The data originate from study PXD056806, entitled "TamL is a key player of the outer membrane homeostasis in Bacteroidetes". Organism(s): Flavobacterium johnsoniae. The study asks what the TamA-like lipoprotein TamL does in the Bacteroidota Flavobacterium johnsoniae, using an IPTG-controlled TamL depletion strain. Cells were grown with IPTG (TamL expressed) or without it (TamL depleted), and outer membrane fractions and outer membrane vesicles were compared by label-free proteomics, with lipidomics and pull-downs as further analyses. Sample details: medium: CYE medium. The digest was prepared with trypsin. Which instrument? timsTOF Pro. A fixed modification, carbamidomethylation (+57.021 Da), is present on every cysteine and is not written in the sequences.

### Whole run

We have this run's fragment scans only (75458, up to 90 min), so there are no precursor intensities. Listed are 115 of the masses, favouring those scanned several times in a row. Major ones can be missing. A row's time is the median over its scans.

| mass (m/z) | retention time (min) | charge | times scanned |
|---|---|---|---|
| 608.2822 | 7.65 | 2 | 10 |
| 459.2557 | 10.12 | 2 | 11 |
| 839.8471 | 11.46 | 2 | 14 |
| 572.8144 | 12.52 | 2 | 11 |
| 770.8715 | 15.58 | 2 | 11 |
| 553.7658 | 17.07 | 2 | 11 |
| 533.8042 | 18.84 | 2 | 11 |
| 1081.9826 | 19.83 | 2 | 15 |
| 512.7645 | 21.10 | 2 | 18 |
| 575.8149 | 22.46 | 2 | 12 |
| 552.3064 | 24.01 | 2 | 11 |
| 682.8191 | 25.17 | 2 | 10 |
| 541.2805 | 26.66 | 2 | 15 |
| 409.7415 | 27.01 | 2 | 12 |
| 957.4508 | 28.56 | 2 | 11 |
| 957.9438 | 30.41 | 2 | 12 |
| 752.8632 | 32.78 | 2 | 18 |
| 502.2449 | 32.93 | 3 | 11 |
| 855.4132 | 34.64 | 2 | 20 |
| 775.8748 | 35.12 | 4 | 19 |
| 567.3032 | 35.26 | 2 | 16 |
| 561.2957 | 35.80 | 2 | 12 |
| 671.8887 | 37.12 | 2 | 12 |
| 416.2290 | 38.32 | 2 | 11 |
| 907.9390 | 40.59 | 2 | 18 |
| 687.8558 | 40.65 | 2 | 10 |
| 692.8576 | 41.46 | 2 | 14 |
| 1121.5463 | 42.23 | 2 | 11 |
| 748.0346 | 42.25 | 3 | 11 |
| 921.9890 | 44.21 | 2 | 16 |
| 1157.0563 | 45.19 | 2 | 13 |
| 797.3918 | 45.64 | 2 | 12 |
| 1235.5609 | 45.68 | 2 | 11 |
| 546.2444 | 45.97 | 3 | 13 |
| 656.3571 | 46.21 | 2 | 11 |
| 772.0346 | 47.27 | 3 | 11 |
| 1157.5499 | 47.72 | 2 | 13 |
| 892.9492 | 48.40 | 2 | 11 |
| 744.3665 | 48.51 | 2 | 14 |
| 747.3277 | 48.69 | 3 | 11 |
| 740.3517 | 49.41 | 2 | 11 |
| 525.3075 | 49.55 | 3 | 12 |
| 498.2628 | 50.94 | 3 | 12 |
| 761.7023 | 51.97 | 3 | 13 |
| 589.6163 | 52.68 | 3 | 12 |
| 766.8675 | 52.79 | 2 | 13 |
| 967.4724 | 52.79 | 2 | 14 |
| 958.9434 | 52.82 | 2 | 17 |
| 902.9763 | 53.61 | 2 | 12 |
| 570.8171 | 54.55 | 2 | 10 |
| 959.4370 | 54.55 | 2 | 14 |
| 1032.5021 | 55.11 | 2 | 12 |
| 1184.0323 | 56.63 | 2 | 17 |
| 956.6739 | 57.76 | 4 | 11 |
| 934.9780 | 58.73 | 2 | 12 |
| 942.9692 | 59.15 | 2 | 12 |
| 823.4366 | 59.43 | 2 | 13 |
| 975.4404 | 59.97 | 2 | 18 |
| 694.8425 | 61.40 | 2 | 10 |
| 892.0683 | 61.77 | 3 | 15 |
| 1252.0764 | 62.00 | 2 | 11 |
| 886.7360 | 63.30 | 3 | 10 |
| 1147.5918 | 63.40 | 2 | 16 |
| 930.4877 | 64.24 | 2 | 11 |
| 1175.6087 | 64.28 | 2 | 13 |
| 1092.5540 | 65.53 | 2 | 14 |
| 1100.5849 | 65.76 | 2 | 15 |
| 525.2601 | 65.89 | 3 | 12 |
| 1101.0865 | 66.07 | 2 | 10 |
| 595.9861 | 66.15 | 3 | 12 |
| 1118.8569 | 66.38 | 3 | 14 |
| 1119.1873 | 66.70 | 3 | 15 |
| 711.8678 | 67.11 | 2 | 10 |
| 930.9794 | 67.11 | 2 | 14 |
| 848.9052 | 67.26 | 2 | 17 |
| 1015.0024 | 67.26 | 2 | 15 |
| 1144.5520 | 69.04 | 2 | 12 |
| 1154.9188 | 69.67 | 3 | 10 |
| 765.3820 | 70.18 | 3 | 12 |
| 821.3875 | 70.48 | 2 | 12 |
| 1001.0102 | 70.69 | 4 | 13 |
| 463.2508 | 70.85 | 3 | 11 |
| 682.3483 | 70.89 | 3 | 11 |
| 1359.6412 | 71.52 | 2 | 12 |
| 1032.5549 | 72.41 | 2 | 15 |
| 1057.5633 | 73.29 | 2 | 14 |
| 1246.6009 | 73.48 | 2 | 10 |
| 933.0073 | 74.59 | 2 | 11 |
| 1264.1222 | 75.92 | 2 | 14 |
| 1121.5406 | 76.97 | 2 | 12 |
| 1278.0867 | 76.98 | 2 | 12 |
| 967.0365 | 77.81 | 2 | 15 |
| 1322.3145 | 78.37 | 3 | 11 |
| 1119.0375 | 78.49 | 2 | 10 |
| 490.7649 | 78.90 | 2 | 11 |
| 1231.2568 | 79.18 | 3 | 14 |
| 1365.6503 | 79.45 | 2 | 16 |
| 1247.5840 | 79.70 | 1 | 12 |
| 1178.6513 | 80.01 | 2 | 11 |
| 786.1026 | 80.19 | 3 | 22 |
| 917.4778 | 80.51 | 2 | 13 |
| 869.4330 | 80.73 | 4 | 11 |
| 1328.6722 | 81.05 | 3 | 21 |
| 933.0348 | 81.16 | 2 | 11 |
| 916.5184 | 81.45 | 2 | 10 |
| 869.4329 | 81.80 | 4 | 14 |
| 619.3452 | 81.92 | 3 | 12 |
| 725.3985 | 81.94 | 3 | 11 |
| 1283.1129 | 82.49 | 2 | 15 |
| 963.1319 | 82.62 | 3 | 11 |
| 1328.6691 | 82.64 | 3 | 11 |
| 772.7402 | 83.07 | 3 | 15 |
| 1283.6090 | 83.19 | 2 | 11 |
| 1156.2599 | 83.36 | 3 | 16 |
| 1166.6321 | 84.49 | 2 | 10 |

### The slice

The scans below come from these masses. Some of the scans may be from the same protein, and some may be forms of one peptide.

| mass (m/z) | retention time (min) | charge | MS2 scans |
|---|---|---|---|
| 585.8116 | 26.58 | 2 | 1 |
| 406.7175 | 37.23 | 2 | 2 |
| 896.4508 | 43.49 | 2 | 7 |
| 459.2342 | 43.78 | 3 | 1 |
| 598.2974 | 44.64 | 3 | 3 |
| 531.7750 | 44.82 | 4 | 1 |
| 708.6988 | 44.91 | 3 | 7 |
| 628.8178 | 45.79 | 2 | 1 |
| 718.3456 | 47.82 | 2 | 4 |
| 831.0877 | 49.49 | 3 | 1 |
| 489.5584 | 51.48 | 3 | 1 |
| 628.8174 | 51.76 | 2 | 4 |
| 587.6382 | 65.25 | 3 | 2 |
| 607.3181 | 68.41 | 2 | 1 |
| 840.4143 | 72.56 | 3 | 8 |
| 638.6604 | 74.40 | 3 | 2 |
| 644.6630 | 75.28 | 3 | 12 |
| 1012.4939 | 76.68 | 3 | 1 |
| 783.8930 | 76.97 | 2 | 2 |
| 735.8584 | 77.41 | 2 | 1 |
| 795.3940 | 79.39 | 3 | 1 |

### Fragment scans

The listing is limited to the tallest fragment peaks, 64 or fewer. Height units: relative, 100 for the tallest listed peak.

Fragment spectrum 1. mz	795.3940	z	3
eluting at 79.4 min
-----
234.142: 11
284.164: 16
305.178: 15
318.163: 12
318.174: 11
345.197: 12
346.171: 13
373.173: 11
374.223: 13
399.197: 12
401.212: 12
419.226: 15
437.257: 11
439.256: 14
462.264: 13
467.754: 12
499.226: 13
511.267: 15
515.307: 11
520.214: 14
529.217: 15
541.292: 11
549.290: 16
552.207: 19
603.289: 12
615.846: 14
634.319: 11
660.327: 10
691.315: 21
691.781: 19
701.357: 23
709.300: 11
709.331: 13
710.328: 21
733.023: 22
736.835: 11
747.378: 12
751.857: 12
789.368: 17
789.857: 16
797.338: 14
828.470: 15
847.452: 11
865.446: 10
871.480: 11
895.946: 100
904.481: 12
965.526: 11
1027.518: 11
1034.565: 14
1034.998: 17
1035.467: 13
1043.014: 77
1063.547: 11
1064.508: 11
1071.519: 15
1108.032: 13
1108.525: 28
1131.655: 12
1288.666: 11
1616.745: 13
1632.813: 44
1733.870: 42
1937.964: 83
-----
Putative IDs:
* GLEFFGTIELASGGDKAGTDDKR (90%)
Protein: Porin (Fjoh_1779, A5FJ03)
Assigned peaks: {"y18++": 895.946, "y19+": 1937.964, "y20++": 1043.014, "y16+": 1632.813, "y17+": 1733.870, "int(FGTI)": 419.226, "y6++": 346.171, "y3-NH3+": 401.212, "y15-NH3++": 751.857, "y5+": 634.319, "y7-NH3++": 373.173, "b8+": 865.446}

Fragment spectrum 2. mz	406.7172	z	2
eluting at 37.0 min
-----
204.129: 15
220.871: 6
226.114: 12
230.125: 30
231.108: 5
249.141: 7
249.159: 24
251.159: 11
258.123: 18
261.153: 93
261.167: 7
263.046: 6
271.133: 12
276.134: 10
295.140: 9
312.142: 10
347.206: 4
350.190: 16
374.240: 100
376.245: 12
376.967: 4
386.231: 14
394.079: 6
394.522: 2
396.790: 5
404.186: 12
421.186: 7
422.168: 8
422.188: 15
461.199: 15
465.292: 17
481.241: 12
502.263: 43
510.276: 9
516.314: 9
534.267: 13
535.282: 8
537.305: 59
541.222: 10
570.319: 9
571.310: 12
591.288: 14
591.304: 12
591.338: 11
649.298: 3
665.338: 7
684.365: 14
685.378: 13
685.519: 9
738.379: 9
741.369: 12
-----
Putative IDs:
* QFYLGGK (98%)
Protein: Porin (Fjoh_1779, A5FJ03)
Assigned peaks: {"y4+": 374.240, "y3+": 261.153, "y5+": 537.305, "b2-H2O+": 258.123, "b5-H2O+": 591.288, "y6+": 684.365, "b4-H2O+": 534.267, "int(FYLG)": 481.241, "b2+": 276.134, "b3-NH3+": 422.168, "b3-H2O+": 421.186, "b6-NH3+": 649.298}

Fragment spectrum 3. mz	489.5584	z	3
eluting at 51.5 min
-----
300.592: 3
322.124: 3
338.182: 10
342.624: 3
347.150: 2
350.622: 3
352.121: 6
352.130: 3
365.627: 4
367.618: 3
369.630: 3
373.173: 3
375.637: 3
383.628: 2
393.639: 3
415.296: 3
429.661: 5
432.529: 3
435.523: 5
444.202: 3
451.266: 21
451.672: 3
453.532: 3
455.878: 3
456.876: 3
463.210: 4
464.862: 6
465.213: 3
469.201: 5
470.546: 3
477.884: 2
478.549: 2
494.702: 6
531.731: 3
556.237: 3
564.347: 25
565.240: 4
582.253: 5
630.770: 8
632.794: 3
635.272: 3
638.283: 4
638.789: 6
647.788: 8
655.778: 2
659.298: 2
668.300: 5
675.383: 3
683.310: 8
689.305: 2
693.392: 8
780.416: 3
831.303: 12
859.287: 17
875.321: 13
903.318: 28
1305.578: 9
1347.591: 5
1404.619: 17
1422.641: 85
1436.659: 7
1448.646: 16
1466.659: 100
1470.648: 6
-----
Putative IDs: unassigned

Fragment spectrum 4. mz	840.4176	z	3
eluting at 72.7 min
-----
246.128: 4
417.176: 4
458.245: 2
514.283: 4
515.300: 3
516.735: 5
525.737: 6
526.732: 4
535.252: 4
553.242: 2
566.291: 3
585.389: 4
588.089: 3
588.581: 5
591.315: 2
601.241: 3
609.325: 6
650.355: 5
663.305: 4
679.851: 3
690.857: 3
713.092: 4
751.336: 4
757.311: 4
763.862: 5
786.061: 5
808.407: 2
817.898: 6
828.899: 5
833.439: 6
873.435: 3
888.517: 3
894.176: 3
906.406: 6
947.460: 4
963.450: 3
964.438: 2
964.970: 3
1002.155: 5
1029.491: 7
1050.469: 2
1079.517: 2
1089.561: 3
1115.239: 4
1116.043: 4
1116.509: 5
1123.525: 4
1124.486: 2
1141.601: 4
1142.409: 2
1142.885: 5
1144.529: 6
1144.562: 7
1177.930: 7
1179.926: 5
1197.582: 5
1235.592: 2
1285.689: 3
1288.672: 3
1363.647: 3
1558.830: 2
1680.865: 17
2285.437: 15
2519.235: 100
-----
Putative IDs:
* YKGLEFFGTIELASGGDKAGTDDK (90%)
Protein: Porin (Fjoh_1779, A5FJ03)
Assigned peaks: {"precursor+": 2519.235, "y20++": 1029.491, "y17++": 817.898, "y11++": 525.737, "y9+": 906.406, "y23+++": 786.061, "y11-H2O++": 516.735, "y19++": 964.970, "y14+": 1363.647, "b12-H2O++": 690.857, "y10+": 963.450, "y11+": 1050.469, "b5+": 591.315}

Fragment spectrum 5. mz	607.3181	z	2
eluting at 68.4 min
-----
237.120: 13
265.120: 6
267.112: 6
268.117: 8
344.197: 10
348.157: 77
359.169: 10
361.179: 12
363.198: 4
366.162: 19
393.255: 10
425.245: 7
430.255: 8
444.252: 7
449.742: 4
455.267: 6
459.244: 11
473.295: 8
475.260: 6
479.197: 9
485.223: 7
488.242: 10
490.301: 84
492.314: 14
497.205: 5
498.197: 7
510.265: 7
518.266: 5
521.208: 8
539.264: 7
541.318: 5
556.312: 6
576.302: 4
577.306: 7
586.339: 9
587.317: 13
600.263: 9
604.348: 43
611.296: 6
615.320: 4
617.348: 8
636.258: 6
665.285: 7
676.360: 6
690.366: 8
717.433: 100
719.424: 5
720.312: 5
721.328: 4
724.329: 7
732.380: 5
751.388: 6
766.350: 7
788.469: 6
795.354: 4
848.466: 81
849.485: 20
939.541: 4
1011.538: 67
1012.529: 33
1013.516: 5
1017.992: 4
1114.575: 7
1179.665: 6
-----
Putative IDs:
* TTYMINPFVK (99%)
Protein: Porin (Fjoh_1779, A5FJ03)
Assigned peaks: {"y6+": 717.433, "y4+": 490.301, "y7+": 848.466, "b3-H2O+": 348.157, "y8+": 1011.538, "y5+": 604.348, "b3+": 366.162, "y5-NH3+": 587.317, "int(NPF)": 359.169, "y3+": 393.255, "int(PFV)": 344.197, "b4-H2O+": 479.197, "b6+": 724.329, "b4+": 497.205}

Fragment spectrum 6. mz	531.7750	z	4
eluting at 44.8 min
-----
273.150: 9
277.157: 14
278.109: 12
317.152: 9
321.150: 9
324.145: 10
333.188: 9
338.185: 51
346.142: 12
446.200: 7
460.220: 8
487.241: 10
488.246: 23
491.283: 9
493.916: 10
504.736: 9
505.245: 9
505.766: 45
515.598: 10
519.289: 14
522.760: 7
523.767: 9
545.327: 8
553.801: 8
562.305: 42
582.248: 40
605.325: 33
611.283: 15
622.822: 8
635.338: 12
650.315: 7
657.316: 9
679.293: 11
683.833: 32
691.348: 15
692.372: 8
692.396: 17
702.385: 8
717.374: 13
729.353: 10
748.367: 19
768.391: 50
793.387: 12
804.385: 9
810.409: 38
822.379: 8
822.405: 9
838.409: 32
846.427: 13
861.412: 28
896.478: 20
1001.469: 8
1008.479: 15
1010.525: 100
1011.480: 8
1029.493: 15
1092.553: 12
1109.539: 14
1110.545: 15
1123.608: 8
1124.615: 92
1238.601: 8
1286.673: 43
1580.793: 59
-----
Putative IDs:
* FGKTEQFYLGGKYNTVSGK (99%)
Protein: Porin (Fjoh_1779, A5FJ03)
Assigned peaks: {"y10+": 1010.525, "y7+": 768.391, "y10++": 505.766, "y12+": 1286.673, "y11++": 562.305, "a7+": 810.409, "y6+": 605.325, "b7+": 838.409, "y8+": 896.478, "y13++": 717.374, "b3+": 333.188, "y5+": 491.283, "b8+": 1001.469, "y11+": 1123.608}

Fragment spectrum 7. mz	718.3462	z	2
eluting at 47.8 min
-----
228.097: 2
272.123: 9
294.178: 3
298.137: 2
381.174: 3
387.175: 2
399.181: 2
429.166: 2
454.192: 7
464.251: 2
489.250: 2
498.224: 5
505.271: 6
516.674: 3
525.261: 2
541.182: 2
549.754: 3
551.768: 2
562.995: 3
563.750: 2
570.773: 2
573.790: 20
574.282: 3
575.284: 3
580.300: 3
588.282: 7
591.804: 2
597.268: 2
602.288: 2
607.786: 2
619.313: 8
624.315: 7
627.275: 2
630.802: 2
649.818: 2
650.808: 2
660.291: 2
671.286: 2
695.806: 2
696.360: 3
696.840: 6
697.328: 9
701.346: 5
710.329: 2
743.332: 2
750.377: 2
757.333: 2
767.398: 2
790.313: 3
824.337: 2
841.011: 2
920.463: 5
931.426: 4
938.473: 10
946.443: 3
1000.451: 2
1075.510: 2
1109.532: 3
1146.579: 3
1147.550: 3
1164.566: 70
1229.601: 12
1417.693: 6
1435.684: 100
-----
Putative IDs:
* TST(-18.01)PEATFNPNFK (30%)
Protein: Porin (Fjoh_1779, A5FJ03), if the peptide is right
Assigned peaks: {"precursor+": 1435.684, "y10+": 1164.566, "y10-H2O++": 573.790, "y11-H2O+": 1229.601, "y8+": 938.473, "b3+": 272.123, "y5+": 619.313, "y11++": 624.315, "y4+": 505.271, "b5+": 498.224, "y8-H2O+": 920.463, "b9+": 931.426, "y10-H2O+": 1146.579, "y10-NH3+": 1147.550, "int(T(-18.01)PEA)": 381.174, "y10-NH3++": 574.282, "y2+": 294.178, "y9-H2O++": 525.261, "int(PEA)": 298.137, "y5-NH3+": 602.288}

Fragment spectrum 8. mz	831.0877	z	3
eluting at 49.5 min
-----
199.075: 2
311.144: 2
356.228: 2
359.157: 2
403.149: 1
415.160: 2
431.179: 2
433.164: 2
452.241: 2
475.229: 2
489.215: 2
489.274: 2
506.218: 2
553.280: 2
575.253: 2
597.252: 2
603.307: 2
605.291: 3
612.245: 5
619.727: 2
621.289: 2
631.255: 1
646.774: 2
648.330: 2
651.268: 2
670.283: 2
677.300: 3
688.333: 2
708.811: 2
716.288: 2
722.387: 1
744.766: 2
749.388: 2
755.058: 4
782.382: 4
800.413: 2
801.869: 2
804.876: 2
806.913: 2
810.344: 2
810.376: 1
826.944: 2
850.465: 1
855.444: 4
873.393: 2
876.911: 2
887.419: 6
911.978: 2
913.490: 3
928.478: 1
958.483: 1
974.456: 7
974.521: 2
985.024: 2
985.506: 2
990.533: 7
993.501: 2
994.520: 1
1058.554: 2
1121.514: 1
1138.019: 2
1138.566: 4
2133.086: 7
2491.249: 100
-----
Putative IDs:
* TEQFYLGGKYNTVSGKLSNADAK (90%)
Protein: Porin (Fjoh_1779, A5FJ03)
Assigned peaks: {"precursor+": 2491.249, "y10+": 990.533, "y20+": 2133.086, "b6+": 782.382, "y17++": 855.444, "y6+": 605.291, "b4+": 506.218, "y16++": 826.944, "b3+": 359.157, "y20-NH3++": 1058.554, "y9++": 452.241, "y19-NH3++": 985.024, "y19++": 993.501, "b5-H2O+": 651.268, "y18++": 911.978}

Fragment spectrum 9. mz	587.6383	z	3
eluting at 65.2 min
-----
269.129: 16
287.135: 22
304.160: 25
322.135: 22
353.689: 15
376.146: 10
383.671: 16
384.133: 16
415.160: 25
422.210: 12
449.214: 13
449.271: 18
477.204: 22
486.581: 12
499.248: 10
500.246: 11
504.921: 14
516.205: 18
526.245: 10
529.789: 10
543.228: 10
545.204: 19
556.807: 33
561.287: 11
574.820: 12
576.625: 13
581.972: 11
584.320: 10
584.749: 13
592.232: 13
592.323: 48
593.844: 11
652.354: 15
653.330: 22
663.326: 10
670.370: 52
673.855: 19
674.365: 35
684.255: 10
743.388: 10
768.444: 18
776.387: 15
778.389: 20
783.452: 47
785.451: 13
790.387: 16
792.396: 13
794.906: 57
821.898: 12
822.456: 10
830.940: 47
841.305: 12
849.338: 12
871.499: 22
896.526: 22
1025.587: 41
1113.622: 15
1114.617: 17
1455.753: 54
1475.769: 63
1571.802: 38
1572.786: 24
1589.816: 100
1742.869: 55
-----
Putative IDs:
* TANQYASELIYRFGK (99%)
Protein: Porin (Fjoh_1779, A5FJ03)
Assigned peaks: {"y13++": 794.906, "y5+": 670.370, "y10++": 592.323, "y6+": 783.452, "y8+": 1025.587, "y13-NH3+": 1571.802, "y9++": 556.807, "b3+": 287.135, "int(ANQY)": 477.204, "y5-NH3+": 653.330, "y7+": 896.526, "y11++": 673.855, "b3-H2O+": 269.129, "precursor-NH3+++": 581.972}

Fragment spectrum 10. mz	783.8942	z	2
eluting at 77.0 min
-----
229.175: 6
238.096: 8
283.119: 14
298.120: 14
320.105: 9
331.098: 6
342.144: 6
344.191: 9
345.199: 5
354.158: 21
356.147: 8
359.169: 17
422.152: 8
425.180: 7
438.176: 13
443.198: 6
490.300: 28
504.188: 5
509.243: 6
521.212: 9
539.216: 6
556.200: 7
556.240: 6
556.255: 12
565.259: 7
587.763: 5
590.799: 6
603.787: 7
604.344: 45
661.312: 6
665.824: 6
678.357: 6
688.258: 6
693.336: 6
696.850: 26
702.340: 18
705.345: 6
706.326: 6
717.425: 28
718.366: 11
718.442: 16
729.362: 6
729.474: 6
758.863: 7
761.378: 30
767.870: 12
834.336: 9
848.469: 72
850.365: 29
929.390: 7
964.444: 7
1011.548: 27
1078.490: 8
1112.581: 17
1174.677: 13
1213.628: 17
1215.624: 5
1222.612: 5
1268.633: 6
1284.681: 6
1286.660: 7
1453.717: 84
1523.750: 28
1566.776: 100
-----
Putative IDs: no reliable match

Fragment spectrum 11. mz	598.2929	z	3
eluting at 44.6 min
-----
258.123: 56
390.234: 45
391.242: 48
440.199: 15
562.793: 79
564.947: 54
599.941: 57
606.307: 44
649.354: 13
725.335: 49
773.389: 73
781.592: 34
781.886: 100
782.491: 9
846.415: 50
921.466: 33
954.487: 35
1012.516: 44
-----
Putative IDs:
* TEQFYLGGKYN(+0.98)TVSGK (75%)
Protein: Porin (Fjoh_1779, A5FJ03), if the peptide is right
Assigned peaks: {"y14++": 781.886, "y15++": 846.415, "y4+": 390.234, "y6+": 606.307, "y9+": 954.487}

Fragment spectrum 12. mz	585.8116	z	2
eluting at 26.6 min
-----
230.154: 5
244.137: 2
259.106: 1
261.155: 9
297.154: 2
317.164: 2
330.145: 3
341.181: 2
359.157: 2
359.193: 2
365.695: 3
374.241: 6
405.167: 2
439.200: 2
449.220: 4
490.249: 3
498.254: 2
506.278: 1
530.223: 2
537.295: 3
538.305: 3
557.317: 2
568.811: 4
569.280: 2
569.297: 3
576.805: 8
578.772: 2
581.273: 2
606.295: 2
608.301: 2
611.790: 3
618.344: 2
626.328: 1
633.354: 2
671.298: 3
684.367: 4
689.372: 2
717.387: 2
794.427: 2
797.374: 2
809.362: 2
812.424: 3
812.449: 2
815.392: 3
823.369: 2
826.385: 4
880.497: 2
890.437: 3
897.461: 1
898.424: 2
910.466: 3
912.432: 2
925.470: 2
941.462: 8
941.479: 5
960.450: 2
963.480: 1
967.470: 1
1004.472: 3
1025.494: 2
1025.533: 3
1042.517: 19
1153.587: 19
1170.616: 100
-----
Relative to scan 2, the neutral mass is about 358.19 Da heavier. Recurring here: scan 2's y3+, y4+, y5+ and y6+.
Putative IDs:
* KTEQFYLGGK (99%)
Protein: Porin (Fjoh_1779, A5FJ03)
Assigned peaks: {"precursor+": 1170.616, "y9+": 1042.517, "y3+": 261.155, "precursor-H2O++": 576.805, "y4+": 374.241, "b2+": 230.154, "y8+": 941.479, "y6+": 684.367, "y7+": 812.424, "y5+": 537.295, "b7+": 910.466, "b3-H2O+": 341.181, "b6+": 797.374, "b3+": 359.193, "y9-NH3+": 1025.494, "int(TEQ)": 359.157, "b8+": 967.470}

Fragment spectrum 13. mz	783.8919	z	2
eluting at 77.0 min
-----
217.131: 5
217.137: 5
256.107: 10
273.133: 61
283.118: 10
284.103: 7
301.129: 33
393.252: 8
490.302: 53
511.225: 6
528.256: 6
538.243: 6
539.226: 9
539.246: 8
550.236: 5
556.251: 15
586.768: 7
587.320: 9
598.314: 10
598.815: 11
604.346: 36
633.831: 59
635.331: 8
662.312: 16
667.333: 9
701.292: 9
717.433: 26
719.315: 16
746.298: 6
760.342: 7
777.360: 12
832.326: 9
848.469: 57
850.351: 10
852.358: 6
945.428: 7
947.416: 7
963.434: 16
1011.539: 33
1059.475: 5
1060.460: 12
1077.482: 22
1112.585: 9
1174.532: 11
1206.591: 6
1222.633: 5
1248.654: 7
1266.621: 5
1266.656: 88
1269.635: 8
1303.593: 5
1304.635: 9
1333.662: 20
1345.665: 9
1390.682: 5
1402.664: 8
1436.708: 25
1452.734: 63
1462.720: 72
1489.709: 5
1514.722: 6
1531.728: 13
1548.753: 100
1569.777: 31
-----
Relative to scan 5, this peptide measures about 353.15 Da heavier. The peaks in common include that scan's y3+, y4+, y5+, y6+, y7+ and y8+. Shifted by that mass: that scan's b3+ to 719.315 (b6+ here), b4+ to 850.351 (b7+ here), b6+ to 1077.482 (b9+ here).
Putative IDs:
* NWAT(-18.01)TYMINPFVK (85%)
* NWATT(-18.01)YMINPFVK (5%)
Protein: Porin (Fjoh_1779, A5FJ03)
Assigned peaks, taking the likeliest candidate: {"y11+": 1266.656, "y12+": 1452.734, "a2+": 273.133, "y11++": 633.831, "y7+": 848.469, "y4+": 490.302, "y5+": 604.346, "y8+": 1011.539, "b2+": 301.129, "y6+": 717.433, "b9+": 1077.482, "b6+": 719.315, "b8+": 963.434, "b5+": 556.251, "b9-NH3+": 1060.460, "b10+": 1174.532, "y10++ iso1": 598.815, "y10++": 598.314, "b7+": 850.351, "b2-H2O+": 283.118, "y9+": 1112.585, "b5-NH3+": 539.226, "y5-NH3+": 587.320, "b12-H2O+": 1402.664, "y3+": 393.252, "y11-H2O+": 1248.654, "b2-NH3+": 284.103, "b8-H2O+": 945.428, "a5+": 528.256, "b5-H2O+": 538.243, "b11-H2O+": 1303.593, "b9-H2O+": 1059.475}

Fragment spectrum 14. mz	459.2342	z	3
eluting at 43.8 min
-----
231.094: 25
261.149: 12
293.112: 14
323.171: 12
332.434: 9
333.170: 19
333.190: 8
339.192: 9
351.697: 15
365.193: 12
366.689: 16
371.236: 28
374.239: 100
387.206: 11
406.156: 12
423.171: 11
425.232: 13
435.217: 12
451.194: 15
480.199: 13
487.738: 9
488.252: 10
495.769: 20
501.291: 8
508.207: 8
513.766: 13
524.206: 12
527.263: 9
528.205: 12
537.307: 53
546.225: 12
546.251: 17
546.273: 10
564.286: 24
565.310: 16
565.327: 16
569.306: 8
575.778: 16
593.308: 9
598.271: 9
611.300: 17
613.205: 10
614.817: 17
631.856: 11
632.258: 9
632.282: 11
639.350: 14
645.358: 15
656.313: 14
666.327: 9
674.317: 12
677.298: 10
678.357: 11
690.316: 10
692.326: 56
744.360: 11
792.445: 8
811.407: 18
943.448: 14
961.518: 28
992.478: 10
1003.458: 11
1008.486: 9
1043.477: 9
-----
Putative IDs:
* FGKTEQ(+0.98)FYLGGK (65%)
Protein: Porin (Fjoh_1779, A5FJ03), if the peptide is right
Assigned peaks: {"y4+": 374.239, "b6+": 692.326, "y5+": 537.307, "b5-NH3+": 546.251, "y11++": 614.817, "b6-H2O+": 674.317, "b3+": 333.190}

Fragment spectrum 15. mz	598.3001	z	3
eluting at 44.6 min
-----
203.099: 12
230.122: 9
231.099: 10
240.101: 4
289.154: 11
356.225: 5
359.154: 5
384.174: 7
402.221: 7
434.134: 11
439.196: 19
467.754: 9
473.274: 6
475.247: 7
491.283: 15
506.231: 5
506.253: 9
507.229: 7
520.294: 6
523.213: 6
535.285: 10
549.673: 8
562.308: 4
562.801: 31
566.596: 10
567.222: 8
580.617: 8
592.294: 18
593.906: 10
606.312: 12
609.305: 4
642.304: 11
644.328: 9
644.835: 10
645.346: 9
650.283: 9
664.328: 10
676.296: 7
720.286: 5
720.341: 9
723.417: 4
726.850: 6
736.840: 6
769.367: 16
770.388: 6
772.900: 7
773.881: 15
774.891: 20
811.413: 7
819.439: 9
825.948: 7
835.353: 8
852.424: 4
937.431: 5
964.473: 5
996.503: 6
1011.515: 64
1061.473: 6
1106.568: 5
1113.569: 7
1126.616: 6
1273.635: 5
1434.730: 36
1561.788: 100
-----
Against scan 8, the neutral mass is about 698.36 Da lighter. Recurring here: scan 8's b3+ and b4+. Shifted by that mass, divided by the ion's charge: that scan's y17++ to 506.253 (y10++ here), y18++ to 562.801 (y11++ here), y19++ to 644.328 (y12++ here), y20+ to 1434.730 (y13+ here).
Putative IDs:
* TEQFYLGGKYN(+0.98)TVSGK (99%)
Protein: Porin (Fjoh_1779, A5FJ03)
Assigned peaks: {"y10+": 1011.515, "y13+": 1434.730, "y11++": 562.801, "int(QFY)": 439.196, "precursor-H2O+++": 592.294, "y7+": 769.367, "y5+": 491.283, "y6+": 606.312, "a2+": 203.099, "y12++ iso1": 644.835, "b2+": 231.099, "y12++": 644.328, "y10++": 506.253, "y14-H2O++": 772.900, "y5-H2O+": 473.274, "y11-H2O+": 1106.568, "b4+": 506.231, "b3+": 359.154}

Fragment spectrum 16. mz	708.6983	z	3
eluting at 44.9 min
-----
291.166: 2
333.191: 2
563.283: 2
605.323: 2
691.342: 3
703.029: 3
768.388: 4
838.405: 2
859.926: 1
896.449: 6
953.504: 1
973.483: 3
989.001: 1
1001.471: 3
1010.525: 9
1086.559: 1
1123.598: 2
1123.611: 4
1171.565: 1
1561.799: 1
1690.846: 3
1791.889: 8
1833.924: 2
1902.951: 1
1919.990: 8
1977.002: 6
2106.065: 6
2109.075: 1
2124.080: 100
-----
The same neutral mass as scan 6, in a different charge state and at about the same time. Recurring here: that scan's b3+, b7+, b8+, y6+, y7+, y10+ and y11+.
Putative IDs:
* FGKTEQFYLGGKYNTVSGK (99%)
Protein: Porin (Fjoh_1779, A5FJ03)
Assigned peaks: {"precursor+": 2124.080, "y10+": 1010.525, "y17+": 1919.990, "y16+": 1791.889, "y18+": 1977.002, "y16++": 896.449, "y11+": 1123.611, "y7+": 768.388, "a8+": 973.483, "y15+": 1690.846, "precursor-NH3+++": 703.029, "b6+": 691.342, "b8+": 1001.471, "b7+": 838.405, "y6+": 605.323, "y3+": 291.166, "b16+": 1833.924, "b5+": 563.283, "b3+": 333.191, "b10+": 1171.565, "b17-H2O+": 1902.951, "y18++": 989.001, "y9+": 953.504, "y14+": 1561.799}

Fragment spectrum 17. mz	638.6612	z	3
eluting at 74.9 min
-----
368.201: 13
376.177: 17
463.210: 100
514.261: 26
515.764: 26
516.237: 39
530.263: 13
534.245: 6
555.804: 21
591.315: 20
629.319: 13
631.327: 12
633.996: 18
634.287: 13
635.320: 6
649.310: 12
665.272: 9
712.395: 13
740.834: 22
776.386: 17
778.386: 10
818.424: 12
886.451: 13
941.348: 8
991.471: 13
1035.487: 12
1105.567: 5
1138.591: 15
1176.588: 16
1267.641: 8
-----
Putative IDs:
* YKGLEFFGT(-18.01)IELASGGDK (35%)
Protein: Porin (Fjoh_1779, A5FJ03), if the peptide is right
Assigned peaks: {"y5+": 463.210, "y6-H2O+": 516.237, "b5+": 591.315, "y4+": 376.177, "y8+": 776.386, "y12+": 1176.588, "b10+": 1138.591, "y7-H2O+": 629.319, "b11+": 1267.641, "y6+": 534.245}

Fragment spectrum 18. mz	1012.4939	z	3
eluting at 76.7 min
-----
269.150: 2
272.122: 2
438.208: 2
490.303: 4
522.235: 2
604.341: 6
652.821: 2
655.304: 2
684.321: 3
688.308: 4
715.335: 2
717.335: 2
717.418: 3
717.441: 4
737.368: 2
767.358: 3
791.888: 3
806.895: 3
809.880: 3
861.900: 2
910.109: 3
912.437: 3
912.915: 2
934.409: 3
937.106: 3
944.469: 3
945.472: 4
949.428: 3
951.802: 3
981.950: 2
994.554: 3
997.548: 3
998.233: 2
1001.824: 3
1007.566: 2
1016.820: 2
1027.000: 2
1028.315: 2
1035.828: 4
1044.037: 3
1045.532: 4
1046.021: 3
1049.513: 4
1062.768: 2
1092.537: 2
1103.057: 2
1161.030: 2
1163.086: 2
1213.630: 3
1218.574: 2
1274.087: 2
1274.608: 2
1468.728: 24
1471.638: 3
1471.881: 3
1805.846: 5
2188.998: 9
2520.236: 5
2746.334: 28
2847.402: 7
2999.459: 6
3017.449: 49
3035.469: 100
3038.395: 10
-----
Against scan 5, the neutral mass is about 1821.84 Da heavier. Recurring here: that scan's y4+, y5+ and y6+.
Putative IDs:
* TSTPEATFNPNFKNWATTYM(+15.99)INPFVK (85%)
* TSTPEATFNPNFKNW(+15.99)ATTYMINPFVK (5%)
Protein: Porin (Fjoh_1779, A5FJ03)
Assigned peaks, taking the likeliest candidate: {"precursor+": 3035.469, "y23+": 2746.334, "y12-H2O+": 1468.728, "y24+": 2847.402, "y5+": 604.341, "y21+": 2520.236, "y4+": 490.303, "y6+": 717.441, "b7+": 688.308, "b9+": 949.428, "y17++": 1044.037, "y13-H2O++": 791.888, "b3-H2O+": 272.122, "y18-NH3++": 1092.537}

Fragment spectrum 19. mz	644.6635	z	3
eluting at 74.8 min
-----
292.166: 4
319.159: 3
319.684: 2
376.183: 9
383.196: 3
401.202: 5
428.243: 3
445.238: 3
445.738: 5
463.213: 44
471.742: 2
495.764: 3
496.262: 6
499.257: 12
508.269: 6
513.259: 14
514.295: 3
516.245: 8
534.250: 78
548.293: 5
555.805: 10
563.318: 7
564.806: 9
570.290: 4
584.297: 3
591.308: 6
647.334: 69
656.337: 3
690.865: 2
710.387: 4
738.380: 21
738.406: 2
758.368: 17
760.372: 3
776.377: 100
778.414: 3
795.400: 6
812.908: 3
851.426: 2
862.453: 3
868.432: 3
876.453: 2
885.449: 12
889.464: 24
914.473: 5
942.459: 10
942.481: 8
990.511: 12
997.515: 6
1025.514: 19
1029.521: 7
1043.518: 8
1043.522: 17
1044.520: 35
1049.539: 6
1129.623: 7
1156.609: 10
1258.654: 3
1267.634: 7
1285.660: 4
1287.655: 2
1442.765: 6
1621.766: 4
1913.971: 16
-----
Against scan 4, the neutral mass is about 587.26 Da lighter. Recurring here: scan 4's b5+. Moved by the same mass: that scan's y10+ to 376.183 (y4+ here), y11+ to 463.213 (y5+ here), y14+ to 776.377 (y8+ here).
Putative IDs:
* YKGLEFFGTIELASGGDK (99%)
Protein: Porin (Fjoh_1779, A5FJ03)
Assigned peaks: {"y8+": 776.377, "y6+": 534.250, "y7+": 647.334, "y5+": 463.213, "y9+": 889.464, "b6+": 738.380, "b9-H2O+": 1025.514, "y8-H2O+": 758.368, "b9-H2O++": 513.259, "y10+": 990.511, "b7+": 885.449, "b10+": 1156.609, "y4+": 376.183, "y6-H2O+": 516.245, "b9+": 1043.518, "b8+": 942.481, "a5+": 563.318, "b11-H2O+": 1267.634, "y11-H2O+": 1029.521, "b5+": 591.308, "int(GTIE)": 401.202, "a8+": 914.473, "b10-NH3++": 570.290, "a6+": 710.387, "b11+": 1285.660, "b2+": 292.166, "y10++": 495.764, "b7-NH3+": 868.432, "y9++": 445.238, "y3+": 319.159, "y17-NH3++": 876.453, "b12-H2O++": 690.865, "b8++": 471.742}

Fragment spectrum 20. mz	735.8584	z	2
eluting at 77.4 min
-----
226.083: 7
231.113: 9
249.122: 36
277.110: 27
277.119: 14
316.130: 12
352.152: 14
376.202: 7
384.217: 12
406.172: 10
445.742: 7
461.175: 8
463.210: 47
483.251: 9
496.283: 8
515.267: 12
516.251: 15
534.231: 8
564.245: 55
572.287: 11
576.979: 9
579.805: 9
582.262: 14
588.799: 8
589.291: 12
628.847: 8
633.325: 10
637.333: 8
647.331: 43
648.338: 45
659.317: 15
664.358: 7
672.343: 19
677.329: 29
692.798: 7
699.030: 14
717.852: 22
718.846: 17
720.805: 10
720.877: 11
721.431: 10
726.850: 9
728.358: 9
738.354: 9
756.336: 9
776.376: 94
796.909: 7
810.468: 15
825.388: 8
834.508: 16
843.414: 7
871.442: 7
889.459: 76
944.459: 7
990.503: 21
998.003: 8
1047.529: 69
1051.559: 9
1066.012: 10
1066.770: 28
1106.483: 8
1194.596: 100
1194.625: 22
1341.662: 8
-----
Against scan 19, this peptide measures about 461.27 Da lighter. Recurring here: scan 19's y5+, y7+, y8+, y9+ and y10+. Moved by the same mass: that scan's b6+ to 277.119 (b2+ here), b9+ to 582.262 (b5+ here).
Putative IDs:
* EFFGTIELASGGDK (99%)
Protein: Porin (Fjoh_1779, A5FJ03)
Assigned peaks: {"y12+": 1194.596, "y8+": 776.376, "y9+": 889.459, "y11+": 1047.529, "b5-H2O+": 564.245, "y5+": 463.210, "y7+": 647.331, "a2+": 249.122, "b6-H2O+": 677.329, "y10+": 990.503, "b5+": 582.262, "b2+": 277.119, "y12-NH3++": 589.291, "y11-H2O++": 515.267, "b3-H2O+": 406.172, "precursor-H2O++": 726.850, "y13+": 1341.662, "y12-H2O++": 588.799, "y9-H2O+": 871.442}

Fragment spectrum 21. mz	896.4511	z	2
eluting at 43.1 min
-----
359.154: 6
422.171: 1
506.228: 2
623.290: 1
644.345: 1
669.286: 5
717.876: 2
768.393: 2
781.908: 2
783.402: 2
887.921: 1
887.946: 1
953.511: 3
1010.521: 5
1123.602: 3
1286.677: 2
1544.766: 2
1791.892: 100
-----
Relative to scan 15, this peptide measures about 0.99 Da lighter. The peaks in common include scan 15's b3+ and b4+. Shifted by that mass: that scan's y7+ to 768.393, y10+ to 1010.521.
Putative IDs:
* TEQFYLGGKYNTVSGK (90%)
Protein: Porin (Fjoh_1779, A5FJ03)
Assigned peaks: {"precursor+": 1791.892, "b3+": 359.154, "y10+": 1010.521, "b5+": 669.286, "y11+": 1123.602, "y9+": 953.511, "y14-NH3+": 1544.766, "b4+": 506.228, "y12+": 1286.677, "y7+": 768.393, "precursor-NH3++": 887.946}

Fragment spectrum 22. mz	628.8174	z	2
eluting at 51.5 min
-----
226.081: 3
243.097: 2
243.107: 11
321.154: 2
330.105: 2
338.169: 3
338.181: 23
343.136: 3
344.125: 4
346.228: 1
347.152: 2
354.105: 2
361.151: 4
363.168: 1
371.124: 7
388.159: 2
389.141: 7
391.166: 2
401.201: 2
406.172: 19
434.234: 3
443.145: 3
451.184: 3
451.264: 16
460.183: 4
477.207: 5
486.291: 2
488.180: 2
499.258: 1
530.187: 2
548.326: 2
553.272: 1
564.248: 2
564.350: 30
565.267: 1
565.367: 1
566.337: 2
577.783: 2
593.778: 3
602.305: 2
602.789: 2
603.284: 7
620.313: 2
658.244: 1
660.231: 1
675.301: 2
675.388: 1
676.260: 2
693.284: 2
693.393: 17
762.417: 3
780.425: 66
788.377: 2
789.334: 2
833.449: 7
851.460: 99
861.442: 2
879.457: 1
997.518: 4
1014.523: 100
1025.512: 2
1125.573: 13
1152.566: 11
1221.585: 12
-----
Putative IDs:
* NQYASELIYR (99%)
Protein: Porin (Fjoh_1779, A5FJ03)
Assigned peaks: {"y8+": 1014.523, "y7+": 851.460, "y6+": 780.425, "y4+": 564.350, "y2+": 338.181, "b3+": 406.172, "y5+": 693.393, "y3+": 451.264, "b2+": 243.107, "b3-NH3+": 389.141, "y7-H2O+": 833.449, "b4+": 477.207, "b4-NH3+": 460.183, "y6-H2O+": 762.417, "int(YASE)": 451.184, "b2-NH3+": 226.081, "y3-NH3+": 434.234, "y2-NH3+": 321.154, "b3-H2O+": 388.159, "b6-NH3+": 676.260, "b7-NH3+": 789.334, "b6+": 693.284, "int(ASEL)": 401.201, "int(QYA)": 363.168, "y5-H2O+": 675.388, "y8-NH3++": 499.258}

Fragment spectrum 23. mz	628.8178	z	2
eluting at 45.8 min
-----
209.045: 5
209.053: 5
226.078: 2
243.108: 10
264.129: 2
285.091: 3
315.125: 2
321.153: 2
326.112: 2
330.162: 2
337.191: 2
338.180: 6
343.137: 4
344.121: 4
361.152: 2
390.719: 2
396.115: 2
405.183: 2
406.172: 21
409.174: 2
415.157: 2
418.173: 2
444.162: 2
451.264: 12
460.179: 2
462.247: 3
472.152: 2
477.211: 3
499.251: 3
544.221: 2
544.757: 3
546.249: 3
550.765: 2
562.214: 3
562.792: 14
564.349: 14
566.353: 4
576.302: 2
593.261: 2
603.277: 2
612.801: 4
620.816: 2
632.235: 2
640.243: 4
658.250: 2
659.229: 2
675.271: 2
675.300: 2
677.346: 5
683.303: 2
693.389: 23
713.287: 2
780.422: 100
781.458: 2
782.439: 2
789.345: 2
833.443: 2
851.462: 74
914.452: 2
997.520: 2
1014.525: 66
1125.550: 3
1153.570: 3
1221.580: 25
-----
The same precursor as scan 22, but 6 min earlier. The peaks in common include scan 22's b4+, y2+, y3+, y4+, y5+, y6+, y7+ and y8+.
Putative IDs:
* NQYASELIYR (99%)
Protein: Porin (Fjoh_1779, A5FJ03)
Assigned peaks: {"y6+": 780.422, "y7+": 851.462, "y8+": 1014.525, "y5+": 693.389, "b3+": 406.172, "y4+": 564.349, "y9-H2O++": 562.792, "y3+": 451.264, "b2+": 243.108, "y2+": 338.180, "b4+": 477.211, "y8-NH3++": 499.251, "y9-NH3+": 1125.550, "b2-NH3+": 226.078, "y7-H2O+": 833.443, "int(SEL)": 330.162, "b6-H2O+": 675.271, "y6++": 390.719, "b4-NH3+": 460.179, "y2-NH3+": 321.153, "b7-NH3+": 789.345}

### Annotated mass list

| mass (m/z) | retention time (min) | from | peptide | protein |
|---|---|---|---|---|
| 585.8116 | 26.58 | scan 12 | KTEQFYLGGK | Porin (A5FJ03) |
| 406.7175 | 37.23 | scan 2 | QFYLGGK | Porin (A5FJ03) |
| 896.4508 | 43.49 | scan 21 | TEQFYLGGKYNTVSGK | Porin (A5FJ03) |
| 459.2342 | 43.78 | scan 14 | FGKTEQ(+0.98)FYLGGK (uncertain) | Porin (A5FJ03), if the peptide is right |
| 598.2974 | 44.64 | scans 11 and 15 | TEQFYLGGKYN(+0.98)TVSGK | Porin (A5FJ03) |
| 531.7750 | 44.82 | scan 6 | FGKTEQFYLGGKYNTVSGK | Porin (A5FJ03) |
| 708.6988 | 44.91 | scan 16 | FGKTEQFYLGGKYNTVSGK | Porin (A5FJ03) |
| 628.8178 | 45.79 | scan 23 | NQYASELIYR | Porin (A5FJ03) |
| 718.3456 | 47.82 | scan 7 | TST(-18.01)PEATFNPNFK (only a guess) | Porin (A5FJ03), if the peptide is right |
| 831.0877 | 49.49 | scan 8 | TEQFYLGGKYNTVSGKLSNADAK | Porin (A5FJ03) |
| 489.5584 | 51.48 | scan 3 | unassigned | - |
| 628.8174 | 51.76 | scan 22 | NQYASELIYR | Porin (A5FJ03) |
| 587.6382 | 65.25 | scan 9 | TANQYASELIYRFGK | Porin (A5FJ03) |
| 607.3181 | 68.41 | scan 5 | TTYMINPFVK | Porin (A5FJ03) |
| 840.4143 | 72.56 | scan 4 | YKGLEFFGTIELASGGDKAGTDDK | Porin (A5FJ03) |
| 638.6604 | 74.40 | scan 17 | YKGLEFFGT(-18.01)IELASGGDK (only a guess) | Porin (A5FJ03), if the peptide is right |
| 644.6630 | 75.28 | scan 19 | YKGLEFFGTIELASGGDK | Porin (A5FJ03) |
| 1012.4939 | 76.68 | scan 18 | TSTPEATFNPNFKNWATTYM(+15.99)INPFVK (site uncertain) | Porin (A5FJ03) |
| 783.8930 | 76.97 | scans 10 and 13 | NWAT(-18.01)TYMINPFVK (site uncertain) | Porin (A5FJ03) |
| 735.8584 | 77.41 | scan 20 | EFFGTIELASGGDK | Porin (A5FJ03) |
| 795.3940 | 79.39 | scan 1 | GLEFFGTIELASGGDKAGTDDKR | Porin (A5FJ03) |

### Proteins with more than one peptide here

- Scans 1, 2, 4, 5, 6, 8, 9, 12, 13, 15, 16, 18, 19, 20, 21, 22 and 23: 14 peptides of Porin (Fjoh_1779, A5FJ03). These scans cover residues 331-419 of its 483 residues. Scans 7, 11, 14 and 17 may belong here too.